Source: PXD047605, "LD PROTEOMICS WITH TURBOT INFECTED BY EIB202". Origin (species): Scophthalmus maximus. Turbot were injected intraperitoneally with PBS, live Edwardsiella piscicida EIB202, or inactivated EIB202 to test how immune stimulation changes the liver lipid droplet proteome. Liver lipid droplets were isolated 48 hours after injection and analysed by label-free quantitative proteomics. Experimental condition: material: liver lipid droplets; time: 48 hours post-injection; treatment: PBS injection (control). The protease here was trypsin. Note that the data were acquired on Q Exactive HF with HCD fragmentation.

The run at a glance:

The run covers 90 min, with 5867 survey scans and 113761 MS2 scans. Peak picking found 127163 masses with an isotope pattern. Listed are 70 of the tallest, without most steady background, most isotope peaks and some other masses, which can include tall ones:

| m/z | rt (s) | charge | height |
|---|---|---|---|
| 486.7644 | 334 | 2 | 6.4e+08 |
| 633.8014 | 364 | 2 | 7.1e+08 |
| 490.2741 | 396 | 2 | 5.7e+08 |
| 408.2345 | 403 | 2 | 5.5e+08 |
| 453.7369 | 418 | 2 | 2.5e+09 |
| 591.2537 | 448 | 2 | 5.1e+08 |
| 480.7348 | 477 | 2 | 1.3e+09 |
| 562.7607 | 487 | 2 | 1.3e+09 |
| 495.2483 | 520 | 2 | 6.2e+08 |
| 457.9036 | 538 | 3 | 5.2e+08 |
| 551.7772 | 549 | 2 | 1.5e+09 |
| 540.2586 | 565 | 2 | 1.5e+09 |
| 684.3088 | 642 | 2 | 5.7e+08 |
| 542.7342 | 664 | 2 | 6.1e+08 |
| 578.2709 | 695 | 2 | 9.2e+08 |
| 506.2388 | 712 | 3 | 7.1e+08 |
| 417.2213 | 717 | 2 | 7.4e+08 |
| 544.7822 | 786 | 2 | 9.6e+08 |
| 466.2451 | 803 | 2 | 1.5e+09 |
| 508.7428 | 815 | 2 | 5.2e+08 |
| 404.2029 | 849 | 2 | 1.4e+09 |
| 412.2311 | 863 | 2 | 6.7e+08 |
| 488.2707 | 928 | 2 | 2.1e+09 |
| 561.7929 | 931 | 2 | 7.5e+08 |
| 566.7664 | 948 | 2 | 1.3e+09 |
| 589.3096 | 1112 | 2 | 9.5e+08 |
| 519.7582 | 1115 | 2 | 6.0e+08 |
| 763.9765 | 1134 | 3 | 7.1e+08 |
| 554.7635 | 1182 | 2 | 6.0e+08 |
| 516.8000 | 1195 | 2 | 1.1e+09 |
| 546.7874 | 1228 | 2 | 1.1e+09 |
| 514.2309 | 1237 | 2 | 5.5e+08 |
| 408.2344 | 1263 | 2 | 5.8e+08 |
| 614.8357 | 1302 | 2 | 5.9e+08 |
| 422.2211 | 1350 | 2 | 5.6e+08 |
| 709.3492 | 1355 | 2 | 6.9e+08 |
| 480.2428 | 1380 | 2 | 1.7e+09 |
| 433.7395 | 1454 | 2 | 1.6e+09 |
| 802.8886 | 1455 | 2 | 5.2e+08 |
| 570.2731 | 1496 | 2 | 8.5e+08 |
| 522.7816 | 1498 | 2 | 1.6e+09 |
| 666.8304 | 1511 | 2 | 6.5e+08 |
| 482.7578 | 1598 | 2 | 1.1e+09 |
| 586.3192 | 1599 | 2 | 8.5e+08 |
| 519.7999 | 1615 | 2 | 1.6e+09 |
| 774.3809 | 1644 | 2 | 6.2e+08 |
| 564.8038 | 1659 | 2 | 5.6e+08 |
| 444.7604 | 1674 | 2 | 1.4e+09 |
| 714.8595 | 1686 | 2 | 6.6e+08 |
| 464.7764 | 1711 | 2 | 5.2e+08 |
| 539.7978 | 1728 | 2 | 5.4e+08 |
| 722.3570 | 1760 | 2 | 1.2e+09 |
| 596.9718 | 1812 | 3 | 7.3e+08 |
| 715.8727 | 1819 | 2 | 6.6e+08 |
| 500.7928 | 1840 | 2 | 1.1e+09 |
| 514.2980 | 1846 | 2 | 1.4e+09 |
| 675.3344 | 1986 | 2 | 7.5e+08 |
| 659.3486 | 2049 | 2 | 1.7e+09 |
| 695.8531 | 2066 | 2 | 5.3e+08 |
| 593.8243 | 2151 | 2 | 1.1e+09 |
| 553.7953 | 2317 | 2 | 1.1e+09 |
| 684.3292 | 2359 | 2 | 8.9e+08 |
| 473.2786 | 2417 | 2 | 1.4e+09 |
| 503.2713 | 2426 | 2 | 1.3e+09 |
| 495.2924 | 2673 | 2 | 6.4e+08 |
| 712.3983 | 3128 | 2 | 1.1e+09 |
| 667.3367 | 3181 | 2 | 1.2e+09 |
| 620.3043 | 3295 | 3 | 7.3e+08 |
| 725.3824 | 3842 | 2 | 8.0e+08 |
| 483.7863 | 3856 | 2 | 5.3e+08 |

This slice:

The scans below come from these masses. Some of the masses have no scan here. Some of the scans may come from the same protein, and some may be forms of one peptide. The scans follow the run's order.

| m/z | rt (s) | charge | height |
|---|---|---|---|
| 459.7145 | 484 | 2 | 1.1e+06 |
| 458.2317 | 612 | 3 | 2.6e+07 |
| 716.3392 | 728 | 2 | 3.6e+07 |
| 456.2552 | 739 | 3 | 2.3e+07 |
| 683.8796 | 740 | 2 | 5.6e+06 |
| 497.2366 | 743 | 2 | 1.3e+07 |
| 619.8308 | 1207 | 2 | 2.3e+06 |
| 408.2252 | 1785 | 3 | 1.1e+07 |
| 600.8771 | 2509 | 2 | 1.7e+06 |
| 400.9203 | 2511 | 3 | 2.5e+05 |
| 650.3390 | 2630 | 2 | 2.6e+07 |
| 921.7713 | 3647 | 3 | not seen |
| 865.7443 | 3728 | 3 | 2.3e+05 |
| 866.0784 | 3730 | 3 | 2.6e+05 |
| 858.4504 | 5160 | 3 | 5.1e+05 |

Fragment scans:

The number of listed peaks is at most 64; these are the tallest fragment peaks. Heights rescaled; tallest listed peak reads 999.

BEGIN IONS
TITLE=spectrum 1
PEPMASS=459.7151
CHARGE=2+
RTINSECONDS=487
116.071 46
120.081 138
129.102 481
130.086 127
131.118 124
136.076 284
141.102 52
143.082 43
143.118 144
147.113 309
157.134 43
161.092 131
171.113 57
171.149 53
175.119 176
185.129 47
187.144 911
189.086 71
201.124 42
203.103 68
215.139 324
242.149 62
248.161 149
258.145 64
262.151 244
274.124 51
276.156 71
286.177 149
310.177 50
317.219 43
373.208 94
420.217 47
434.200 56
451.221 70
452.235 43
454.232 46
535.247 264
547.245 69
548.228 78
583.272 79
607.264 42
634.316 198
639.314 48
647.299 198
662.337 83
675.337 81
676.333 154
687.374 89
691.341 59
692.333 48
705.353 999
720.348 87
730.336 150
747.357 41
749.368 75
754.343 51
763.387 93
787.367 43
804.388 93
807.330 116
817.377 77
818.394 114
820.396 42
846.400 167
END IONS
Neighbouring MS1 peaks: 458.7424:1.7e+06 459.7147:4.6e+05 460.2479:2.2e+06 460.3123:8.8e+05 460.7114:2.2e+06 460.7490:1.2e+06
Peaks accounted for: 120.08 (Imm-F) | 129.10 (y1-18) | 130.09 (y1-17) | 136.08 (Imm-Y) | 147.11 (y1) | 161.09 (a2) | 189.09 (b2) | 310.18 (y2) | 454.23 (y4) | 583.27 (y5) | 730.34 (y6) | 817.38 (y7)
Best match: TSFEGSYK
How sure: 0.99

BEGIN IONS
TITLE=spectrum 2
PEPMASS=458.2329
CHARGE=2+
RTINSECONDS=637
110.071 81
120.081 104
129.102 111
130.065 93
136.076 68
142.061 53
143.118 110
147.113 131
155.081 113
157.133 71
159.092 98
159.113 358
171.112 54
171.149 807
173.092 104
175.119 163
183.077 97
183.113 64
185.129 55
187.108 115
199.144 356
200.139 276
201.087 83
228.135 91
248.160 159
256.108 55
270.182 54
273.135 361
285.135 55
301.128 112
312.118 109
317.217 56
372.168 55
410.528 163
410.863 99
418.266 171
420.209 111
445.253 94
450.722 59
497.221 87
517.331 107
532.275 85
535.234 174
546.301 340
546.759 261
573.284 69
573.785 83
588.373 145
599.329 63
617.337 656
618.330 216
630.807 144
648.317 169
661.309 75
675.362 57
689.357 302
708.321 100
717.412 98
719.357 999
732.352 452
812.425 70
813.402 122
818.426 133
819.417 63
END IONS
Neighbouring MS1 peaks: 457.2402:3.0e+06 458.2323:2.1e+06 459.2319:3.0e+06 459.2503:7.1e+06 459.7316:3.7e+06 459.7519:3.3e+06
Peaks accounted for: no assignments
Best match: not identified

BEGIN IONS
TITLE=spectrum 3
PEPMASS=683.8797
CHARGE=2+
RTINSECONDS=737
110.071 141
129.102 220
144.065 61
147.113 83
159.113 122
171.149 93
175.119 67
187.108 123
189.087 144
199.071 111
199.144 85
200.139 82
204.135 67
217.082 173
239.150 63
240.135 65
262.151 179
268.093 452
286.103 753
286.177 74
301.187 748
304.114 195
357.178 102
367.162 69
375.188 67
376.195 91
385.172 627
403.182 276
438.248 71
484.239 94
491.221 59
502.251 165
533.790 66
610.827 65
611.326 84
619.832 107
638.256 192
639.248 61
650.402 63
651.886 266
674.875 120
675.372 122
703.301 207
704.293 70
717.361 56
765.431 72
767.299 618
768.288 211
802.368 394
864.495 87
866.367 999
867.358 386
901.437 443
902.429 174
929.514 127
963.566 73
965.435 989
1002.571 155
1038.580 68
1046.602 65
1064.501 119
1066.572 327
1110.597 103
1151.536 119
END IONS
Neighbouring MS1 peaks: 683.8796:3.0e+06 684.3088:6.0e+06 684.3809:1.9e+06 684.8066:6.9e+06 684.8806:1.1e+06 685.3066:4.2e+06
Peaks accounted for: 110.07 (Imm-H) | 129.10 (y1-18) | 147.11 (y1) | 187.11 (y2-17) | 204.14 (y2) | 239.15 (b2-18) | 240.14 (b2-17) | 301.19 (y3) | 438.25 (y4) | 533.79 (b9^2) | 610.83 (b11^2) | 611.33 (y11-17^2) | 619.83 (y11^2) | 650.40 (y6) | 674.88 (p-18^2) | 675.37 (p-17^2) | 717.36 (b6) | 765.43 (y7) | 864.50 (y8) | 929.51 (b8) | 963.57 (y9) | 1002.57 (b9-64) | 1038.58 (a9) | 1046.60 (y10-64) | 1066.57 (b9) | 1110.60 (y10)
Best match: KQM[Oxidation]VVDVLHPGK
How sure: 0.99
Probable second peptide in the scan: DTSVVVEM[Oxidation]DNSR, 2+, precursor 684.31. Ions: 175.12 (y1) | 217.08 (b2) | 262.15 (y2) | 304.11 (b3) | 376.20 (y3) | 403.18 (b4) | 491.22 (y4) | 502.25 (b5) | 638.26 (y5) | 767.30 (y6) | 866.37 (y7) | 965.44 (y8) | 1064.50 (y9) | 1151.54 (y10)

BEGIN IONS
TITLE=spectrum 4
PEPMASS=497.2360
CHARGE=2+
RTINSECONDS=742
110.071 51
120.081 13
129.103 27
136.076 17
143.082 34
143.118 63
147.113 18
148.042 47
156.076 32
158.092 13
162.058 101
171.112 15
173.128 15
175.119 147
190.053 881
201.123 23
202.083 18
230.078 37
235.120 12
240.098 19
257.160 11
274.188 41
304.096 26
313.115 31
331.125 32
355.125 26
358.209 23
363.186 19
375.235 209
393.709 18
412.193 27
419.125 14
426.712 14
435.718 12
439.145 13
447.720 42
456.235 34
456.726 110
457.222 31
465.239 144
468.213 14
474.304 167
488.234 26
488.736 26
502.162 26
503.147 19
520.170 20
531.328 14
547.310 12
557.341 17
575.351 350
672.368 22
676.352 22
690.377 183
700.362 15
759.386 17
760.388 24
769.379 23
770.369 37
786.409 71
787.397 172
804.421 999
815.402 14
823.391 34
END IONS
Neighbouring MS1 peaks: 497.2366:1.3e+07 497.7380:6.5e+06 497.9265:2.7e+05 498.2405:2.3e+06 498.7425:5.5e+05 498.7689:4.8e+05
Peaks accounted for: 158.09 (y1-17) | 162.06 (a1) | 173.13 (TV-28 internal) | 175.12 (y1) | 190.05 (b1) | 201.12 (TV internal) | 202.08 (ND-28 internal) | 230.08 (ND internal) | 240.10 (b2-64) | 257.16 (y2-17) | 274.19 (y2) | 304.10 (b2) | 313.12 (NDT-18 internal) | 331.13 (NDT internal) | 355.13 (b3-64) | 358.21 (y3-17) | 375.24 (y3) | 393.71 (y7-18^2) | 419.13 (b3) | 465.24 (p-64^2) | 474.30 (y4) | 488.23 (p-18^2) | 488.74 (p-18^2 isotope) | 502.16 (b4-18) | 503.15 (b4-17) | 520.17 (b4) | 557.34 (y5-18) | 575.35 (y5) | 672.37 (y6-18) | 690.38 (y6) | 786.41 (y7-18) | 787.40 (y7-17) | 804.42 (y7)
Best match: [Acetyl]-M[Oxidation]NDTVTVR
How sure: 0.99

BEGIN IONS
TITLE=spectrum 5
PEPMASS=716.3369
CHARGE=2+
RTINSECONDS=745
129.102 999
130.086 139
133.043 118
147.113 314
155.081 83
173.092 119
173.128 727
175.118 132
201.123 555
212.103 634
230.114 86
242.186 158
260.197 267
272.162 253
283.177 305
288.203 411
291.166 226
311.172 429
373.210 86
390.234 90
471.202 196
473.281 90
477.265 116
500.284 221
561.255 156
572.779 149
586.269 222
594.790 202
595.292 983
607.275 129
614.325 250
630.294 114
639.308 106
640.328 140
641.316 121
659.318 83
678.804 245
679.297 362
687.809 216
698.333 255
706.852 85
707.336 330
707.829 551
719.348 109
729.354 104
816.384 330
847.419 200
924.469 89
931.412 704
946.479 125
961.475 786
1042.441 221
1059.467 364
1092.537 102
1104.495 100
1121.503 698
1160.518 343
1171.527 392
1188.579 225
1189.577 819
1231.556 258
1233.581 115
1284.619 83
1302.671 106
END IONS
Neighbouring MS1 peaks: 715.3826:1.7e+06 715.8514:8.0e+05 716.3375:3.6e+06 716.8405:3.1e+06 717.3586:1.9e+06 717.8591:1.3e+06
Peaks accounted for: no assignments
Best match: none found

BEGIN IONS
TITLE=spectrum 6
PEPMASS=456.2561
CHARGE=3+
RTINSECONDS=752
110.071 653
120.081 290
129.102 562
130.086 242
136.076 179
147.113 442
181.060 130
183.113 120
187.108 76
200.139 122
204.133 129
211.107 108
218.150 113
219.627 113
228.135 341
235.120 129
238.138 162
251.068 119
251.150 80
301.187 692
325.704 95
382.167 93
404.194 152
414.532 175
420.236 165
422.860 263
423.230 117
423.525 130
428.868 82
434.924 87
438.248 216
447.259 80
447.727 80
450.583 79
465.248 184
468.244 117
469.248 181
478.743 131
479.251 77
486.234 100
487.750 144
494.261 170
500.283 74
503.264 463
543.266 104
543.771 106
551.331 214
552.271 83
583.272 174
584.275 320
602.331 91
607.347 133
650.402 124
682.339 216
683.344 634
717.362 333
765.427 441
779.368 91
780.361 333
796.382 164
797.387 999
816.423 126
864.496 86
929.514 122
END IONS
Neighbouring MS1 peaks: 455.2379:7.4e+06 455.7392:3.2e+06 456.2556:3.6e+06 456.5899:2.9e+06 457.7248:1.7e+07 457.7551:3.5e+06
The same neutral mass as scan 3, at another charge and at about the same time. Shared peaks include scan 3's b8, y1, y2, y3, y4, y6, y7 and y8.
Peaks accounted for: 110.07 (Imm-H) | 120.08 (b2-18^2) | 129.10 (y1-18) | 130.09 (y1-17) | 147.11 (y1) | 187.11 (y2-17) | 204.13 (y2) | 219.63 (y4^2) | 235.12 (HP internal) | 251.15 (LH internal) | 301.19 (y3) | 325.70 (y6^2) | 404.19 (b3) | 420.24 (y4-18) | 434.92 (p-64^3) | 438.25 (y4) | 450.58 (p-17^3) | 465.25 (DVLH internal) | 486.23 (b4-17) | 503.26 (b4) | 551.33 (y5) | 602.33 (b5) | 650.40 (y6) | 717.36 (b6) | 765.43 (y7) | 816.42 (b7) | 864.50 (y8) | 929.51 (b8)
Best match: KQM[Oxidation]VVDVLHPGK
How sure: 0.99

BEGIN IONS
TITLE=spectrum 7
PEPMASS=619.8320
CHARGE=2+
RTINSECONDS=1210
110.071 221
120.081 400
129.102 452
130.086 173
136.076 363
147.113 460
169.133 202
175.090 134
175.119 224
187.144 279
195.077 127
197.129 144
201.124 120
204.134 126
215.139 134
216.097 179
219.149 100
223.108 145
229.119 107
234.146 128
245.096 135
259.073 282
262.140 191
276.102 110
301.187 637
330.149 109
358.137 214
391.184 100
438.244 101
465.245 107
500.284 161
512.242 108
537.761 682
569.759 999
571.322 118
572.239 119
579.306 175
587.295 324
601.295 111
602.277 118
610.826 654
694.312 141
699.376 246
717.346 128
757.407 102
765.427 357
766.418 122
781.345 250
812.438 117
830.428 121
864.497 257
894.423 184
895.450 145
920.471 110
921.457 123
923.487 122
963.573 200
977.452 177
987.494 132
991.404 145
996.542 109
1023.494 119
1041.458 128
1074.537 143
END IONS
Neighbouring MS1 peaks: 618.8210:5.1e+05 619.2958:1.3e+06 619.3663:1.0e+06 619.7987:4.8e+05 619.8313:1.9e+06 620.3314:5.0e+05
Relative to scan 3, this peptide measures about 128.10 Da lighter. Recurring here: that scan's y1, y2, y3, y4, y7, y8 and y9.
Peaks accounted for: 110.07 (Imm-H) | 129.10 (y1-18) | 130.09 (y1-17) | 147.11 (y1) | 204.13 (y2) | 259.07 (b2-17) | 276.10 (b2) | 301.19 (y3) | 438.24 (y4) | 465.25 (DVLH internal) | 572.24 (b5-17) | 610.83 (p-18^2) | 765.43 (y7) | 864.50 (y8) | 920.47 (b8-18) | 921.46 (b8-17) | 963.57 (y9) | 1074.54 (b10-18)
Best match: QM[Oxidation]VVDVLHPGK
How sure: 0.99

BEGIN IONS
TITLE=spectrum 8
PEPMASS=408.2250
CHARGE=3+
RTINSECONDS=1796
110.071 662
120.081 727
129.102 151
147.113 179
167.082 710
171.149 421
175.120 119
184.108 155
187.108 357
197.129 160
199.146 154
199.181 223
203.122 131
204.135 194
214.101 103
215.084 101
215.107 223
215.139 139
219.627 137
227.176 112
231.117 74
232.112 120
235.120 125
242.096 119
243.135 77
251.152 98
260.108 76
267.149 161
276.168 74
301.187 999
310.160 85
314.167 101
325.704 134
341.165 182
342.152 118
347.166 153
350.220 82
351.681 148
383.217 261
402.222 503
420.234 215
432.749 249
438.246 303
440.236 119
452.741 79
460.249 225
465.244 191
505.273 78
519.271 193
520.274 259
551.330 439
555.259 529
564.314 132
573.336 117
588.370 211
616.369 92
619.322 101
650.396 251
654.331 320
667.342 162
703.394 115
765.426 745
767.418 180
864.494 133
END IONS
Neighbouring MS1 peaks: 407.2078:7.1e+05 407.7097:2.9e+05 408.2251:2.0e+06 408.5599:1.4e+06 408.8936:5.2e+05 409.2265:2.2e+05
Against scan 7, the neutral mass is about 16.00 Da lighter. The peaks in common include scan 7's y1, y2, y3, y4, y7 and y8. Moved by the same mass: that scan's b2 to 260.11.
Peaks accounted for: 110.07 (Imm-H) | 129.10 (y1-18) | 147.11 (y1) | 171.15 (VV-28 internal) | 187.11 (y2-17) | 199.15 (VV internal) | 203.12 (MV-28 internal) | 204.14 (y2) | 219.63 (y4^2) | 231.12 (MV internal) | 232.11 (a2) | 235.12 (HP internal) | 242.10 (b2-18) | 251.15 (LH internal) | 260.11 (b2) | 276.17 (y5^2) | 301.19 (y3) | 325.70 (y6^2) | 341.17 (b3-18) | 342.15 (b3-17) | 350.22 (VLH internal) | 383.22 (y7^2) | 402.22 (p-18^3) | 420.23 (y4-18) | 432.75 (y8^2) | 438.25 (y4) | 440.24 (b4-18) | 452.74 (b8-18^2) | 465.24 (DVLH internal) | 551.33 (y5) | 555.26 (b5-18) | 650.40 (y6) | 654.33 (b6-18) | 765.43 (y7) | 767.42 (b7-18) | 864.49 (y8)
Best match: QMVVDVLHPGK
How sure: 0.99

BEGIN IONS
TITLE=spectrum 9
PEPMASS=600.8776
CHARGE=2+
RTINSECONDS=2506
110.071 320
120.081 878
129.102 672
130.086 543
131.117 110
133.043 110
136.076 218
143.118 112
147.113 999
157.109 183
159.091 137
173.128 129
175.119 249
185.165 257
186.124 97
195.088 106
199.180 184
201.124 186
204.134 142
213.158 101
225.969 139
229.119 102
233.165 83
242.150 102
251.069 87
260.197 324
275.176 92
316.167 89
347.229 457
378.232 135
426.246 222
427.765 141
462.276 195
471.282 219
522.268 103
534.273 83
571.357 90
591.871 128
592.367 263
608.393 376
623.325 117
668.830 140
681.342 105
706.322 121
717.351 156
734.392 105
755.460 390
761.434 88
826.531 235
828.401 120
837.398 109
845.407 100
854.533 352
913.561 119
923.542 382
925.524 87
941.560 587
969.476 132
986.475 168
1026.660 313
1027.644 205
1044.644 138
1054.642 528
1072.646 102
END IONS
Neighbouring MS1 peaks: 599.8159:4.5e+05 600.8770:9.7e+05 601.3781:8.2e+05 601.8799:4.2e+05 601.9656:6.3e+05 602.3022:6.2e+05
Peaks accounted for: 120.08 (Imm-F) | 129.10 (y1-18) | 130.09 (y1-17) | 147.11 (y1) | 173.13 (SI-28 internal) | 201.12 (SI internal) | 242.15 (LQ internal) | 260.20 (y2) | 347.23 (y3) | 378.23 (b6^2) | 427.77 (b7^2) | 462.28 (b8-18^2) | 471.28 (b8^2) | 591.87 (p-18^2) | 592.37 (p-17^2) | 608.39 (b5) | 755.46 (b6) | 826.53 (a7) | 854.53 (b7) | 913.56 (a8) | 923.54 (b8-18) | 941.56 (b8) | 1044.64 (y9) | 1054.64 (b9)
Best match: RPILQFVSIK
How sure: 0.99

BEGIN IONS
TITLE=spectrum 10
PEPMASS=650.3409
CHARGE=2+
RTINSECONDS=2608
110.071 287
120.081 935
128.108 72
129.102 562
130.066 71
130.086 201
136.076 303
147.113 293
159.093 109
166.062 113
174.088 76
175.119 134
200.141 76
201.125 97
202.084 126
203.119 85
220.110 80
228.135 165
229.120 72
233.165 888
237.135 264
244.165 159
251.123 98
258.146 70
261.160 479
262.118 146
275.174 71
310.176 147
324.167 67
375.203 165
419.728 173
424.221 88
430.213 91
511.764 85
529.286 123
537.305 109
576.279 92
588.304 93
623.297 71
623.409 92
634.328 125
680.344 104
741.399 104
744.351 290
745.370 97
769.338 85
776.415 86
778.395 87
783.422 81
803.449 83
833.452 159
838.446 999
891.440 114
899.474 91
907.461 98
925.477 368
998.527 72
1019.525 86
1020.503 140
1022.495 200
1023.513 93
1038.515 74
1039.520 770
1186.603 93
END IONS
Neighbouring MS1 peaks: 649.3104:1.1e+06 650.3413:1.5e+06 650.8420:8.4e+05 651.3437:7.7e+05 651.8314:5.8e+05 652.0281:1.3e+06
Peaks accounted for: 120.08 (Imm-F) | 129.10 (y1-18) | 130.09 (y1-17) | 136.08 (Imm-Y) | 147.11 (y1) | 174.09 (NS-28 internal) | 200.14 (QV-28 internal) | 202.08 (NS internal) | 228.14 (QV internal) | 233.17 (a2) | 261.16 (b2) | 262.12 (FN internal) | 310.18 (y2) | 375.20 (b3) | 419.73 (y7^2) | 537.31 (y4) | 741.40 (y6) | 745.37 (b7-18) | 838.45 (y7) | 891.44 (b8) | 907.46 (y8-18) | 925.48 (y8) | 1022.50 (y9-17) | 1039.52 (y9)
Best match: LFNSPGFQVYK
How sure: 0.99

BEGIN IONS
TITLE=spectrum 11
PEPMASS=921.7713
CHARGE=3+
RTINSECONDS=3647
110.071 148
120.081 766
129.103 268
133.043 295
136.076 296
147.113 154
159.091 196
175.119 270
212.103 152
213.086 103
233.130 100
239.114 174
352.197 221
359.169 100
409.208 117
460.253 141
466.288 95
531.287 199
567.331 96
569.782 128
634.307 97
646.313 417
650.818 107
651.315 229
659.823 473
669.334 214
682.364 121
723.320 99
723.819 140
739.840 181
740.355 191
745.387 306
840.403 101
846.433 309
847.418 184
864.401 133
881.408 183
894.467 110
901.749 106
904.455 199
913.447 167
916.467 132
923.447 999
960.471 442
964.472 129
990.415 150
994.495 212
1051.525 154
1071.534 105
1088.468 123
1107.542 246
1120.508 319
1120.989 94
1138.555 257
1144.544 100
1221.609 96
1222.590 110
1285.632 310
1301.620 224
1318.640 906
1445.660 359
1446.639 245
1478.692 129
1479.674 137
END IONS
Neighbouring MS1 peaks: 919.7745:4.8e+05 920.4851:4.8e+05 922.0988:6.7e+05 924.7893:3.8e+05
Peaks accounted for: 120.08 (Imm-F) | 133.04 (Imm-C(cam)) | 159.09 (Imm-W) | 175.12 (y1) | 212.10 (PN internal) | 213.09 (DP internal) | 233.13 (b4-18^2) | 359.17 (PNF internal) | 460.25 (y4) | 531.29 (y5) | 569.78 (b11^2) | 634.31 (b12-18^2) | 646.31 (y6) | 650.82 (y12-18^2) | 651.32 (b6-18) | 659.82 (y12^2) | 669.33 (b6) | 723.32 (b13^2) | 723.82 (b13^2 isotope) | 739.84 (y13^2) | 745.39 (y7) | 846.43 (y8) | 864.40 (b8-17) | 881.41 (b8) | 960.47 (y9) | 994.50 (b9) | 1051.53 (b10) | 1107.54 (y10) | 1138.56 (b11) | 1221.61 (y11) | 1285.63 (b12) | 1301.62 (y12-17) | 1318.64 (y12) | 1445.66 (b13) | 1478.69 (y13)
Best match: KPAWADPDIGSFC[Carbamidomethyl]PNFNTVDAAVDR
How sure: 0.90

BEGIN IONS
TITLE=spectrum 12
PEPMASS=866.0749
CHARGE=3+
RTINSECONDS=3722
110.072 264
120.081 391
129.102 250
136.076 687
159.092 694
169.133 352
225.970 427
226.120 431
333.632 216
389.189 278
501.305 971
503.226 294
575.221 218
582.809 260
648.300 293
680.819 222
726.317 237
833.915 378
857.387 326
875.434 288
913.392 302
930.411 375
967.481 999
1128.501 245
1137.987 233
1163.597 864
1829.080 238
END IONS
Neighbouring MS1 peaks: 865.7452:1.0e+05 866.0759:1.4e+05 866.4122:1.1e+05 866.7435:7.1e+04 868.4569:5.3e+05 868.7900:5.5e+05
Peaks accounted for: 129.10 (y1-18) | 136.08 (Imm-Y) | 159.09 (Imm-W) | 226.12 (PQ internal) | 501.31 (y5) | 726.32 (b6-18) | 833.92 (y15^2) | 913.39 (b7-17) | 930.41 (b7) | 967.48 (y9) | 1163.60 (y11)
Best match: VDWTQNWPQYN[Deamidated]PVSYTDPSVAK
How sure: 0.40
Runners-up: VDWTQNWPQYNPVSYTDPSVAK picked at isotope +1 (prob. 0.10); VDWTQNWPQ[Deamidated]YNPVSYTDPSVAK (prob. 0.10); another sequence or form (prob. 0.40)
The extra dalton could be deamidation or an isotope peak.

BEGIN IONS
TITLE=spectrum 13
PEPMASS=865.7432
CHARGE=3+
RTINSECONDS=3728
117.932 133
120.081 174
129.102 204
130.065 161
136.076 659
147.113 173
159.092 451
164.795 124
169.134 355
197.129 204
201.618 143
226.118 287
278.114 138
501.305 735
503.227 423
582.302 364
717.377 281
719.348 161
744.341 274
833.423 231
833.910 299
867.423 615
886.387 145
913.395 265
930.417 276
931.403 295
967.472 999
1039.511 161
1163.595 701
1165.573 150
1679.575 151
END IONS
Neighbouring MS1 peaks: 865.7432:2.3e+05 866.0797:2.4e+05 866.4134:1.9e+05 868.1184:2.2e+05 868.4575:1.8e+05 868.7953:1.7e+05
Peaks accounted for: 129.10 (y1-18) | 136.08 (Imm-Y) | 147.11 (y1) | 159.09 (Imm-W) | 169.13 (PV-28 internal) | 197.13 (PV internal) | 226.12 (PQ internal) | 278.11 (YN internal) | 501.31 (y5) | 503.23 (PQYN internal) | 582.30 (y11^2) | 717.38 (y7) | 744.34 (b6) | 833.42 (y15^2) | 913.40 (b7-17) | 930.42 (b7) | 967.47 (y9) | 1163.60 (y11)
Best match: VDWTQNWPQYNPVSYTDPSVAK
How sure: 0.90

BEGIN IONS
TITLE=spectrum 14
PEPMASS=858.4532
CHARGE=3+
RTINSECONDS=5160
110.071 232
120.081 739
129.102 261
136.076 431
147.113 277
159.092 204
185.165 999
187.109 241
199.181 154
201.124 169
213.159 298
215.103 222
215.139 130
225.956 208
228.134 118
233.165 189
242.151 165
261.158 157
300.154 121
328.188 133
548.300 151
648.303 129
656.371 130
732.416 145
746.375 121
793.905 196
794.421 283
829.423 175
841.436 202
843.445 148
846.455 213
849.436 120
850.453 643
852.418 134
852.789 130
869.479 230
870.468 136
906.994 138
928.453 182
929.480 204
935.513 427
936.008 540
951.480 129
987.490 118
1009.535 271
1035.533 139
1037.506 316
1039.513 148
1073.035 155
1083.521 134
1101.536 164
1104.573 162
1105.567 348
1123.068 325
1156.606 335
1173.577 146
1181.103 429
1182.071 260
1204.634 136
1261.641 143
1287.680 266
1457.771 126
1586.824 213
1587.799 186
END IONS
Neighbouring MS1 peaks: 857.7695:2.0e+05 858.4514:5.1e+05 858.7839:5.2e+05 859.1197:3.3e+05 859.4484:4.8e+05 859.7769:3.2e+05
Peaks accounted for: no assignments
Best match: unidentified

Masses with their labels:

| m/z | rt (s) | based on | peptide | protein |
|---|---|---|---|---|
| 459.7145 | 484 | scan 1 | TSFEGSYK | ADP-ribose pyrophosphatase, mitochondrial (A0A6A4SQD7) |
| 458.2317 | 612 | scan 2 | unknown | - |
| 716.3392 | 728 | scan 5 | unknown | - |
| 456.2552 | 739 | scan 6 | KQM[Oxidation]VVDVLHPGK | 40S ribosomal protein S24 (A0A2U9CBQ3) |
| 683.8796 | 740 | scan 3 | KQM[Oxidation]VVDVLHPGK | 40S ribosomal protein S24 (A0A2U9CBQ3) |
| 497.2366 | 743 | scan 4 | [Acetyl]-M[Oxidation]NDTVTVR | 40S ribosomal protein S24 (A0A2U9CBQ3) |
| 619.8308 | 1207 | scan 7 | QM[Oxidation]VVDVLHPGK | 40S ribosomal protein S24 (A0A2U9CBQ3) |
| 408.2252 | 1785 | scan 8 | QMVVDVLHPGK | 40S ribosomal protein S24 (A0A2U9CBQ3) |
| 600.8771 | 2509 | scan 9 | RPILQFVSIK | ADP-ribose pyrophosphatase, mitochondrial (A0A6A4SQD7) |
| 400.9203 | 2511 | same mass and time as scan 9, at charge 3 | RPILQFVSIK | ADP-ribose pyrophosphatase, mitochondrial (A0A6A4SQD7) |
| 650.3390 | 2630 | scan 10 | LFNSPGFQVYK | ADP-ribose pyrophosphatase, mitochondrial (A0A6A4SQD7) |
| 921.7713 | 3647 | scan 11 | KPAWADPDIGSFC[Carbamidomethyl]PNFNTVDAAVDR | ADP-ribose pyrophosphatase, mitochondrial (A0A6A4SQD7) |
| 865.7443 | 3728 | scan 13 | VDWTQNWPQYNPVSYTDPSVAK | ADP-ribose pyrophosphatase, mitochondrial (A0A6A4SQD7) |
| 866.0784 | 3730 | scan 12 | VDWTQNWPQYN[Deamidated]PVSYTDPSVAK (only a guess) | ADP-ribose pyrophosphatase, mitochondrial (A0A6A4SQD7), if the peptide is right |
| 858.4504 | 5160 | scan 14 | unknown | - |

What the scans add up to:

- Scans 1, 9, 10, 11 and 13: 5 peptides of ADP-ribose pyrophosphatase, mitochondrial (F2P81_014842, A0A6A4SQD7). These scans cover residues 145-199, 252-261 and 314-324 of its 397 residues. Scan 12 may belong here too.
- Scans 3, 4, 6, 7 and 8: 3 peptides of 40S ribosomal protein S24 (SMAX5B_017996, A0A2U9CBQ3). These scans cover residues 139-146 and 159-170 of its 269 residues.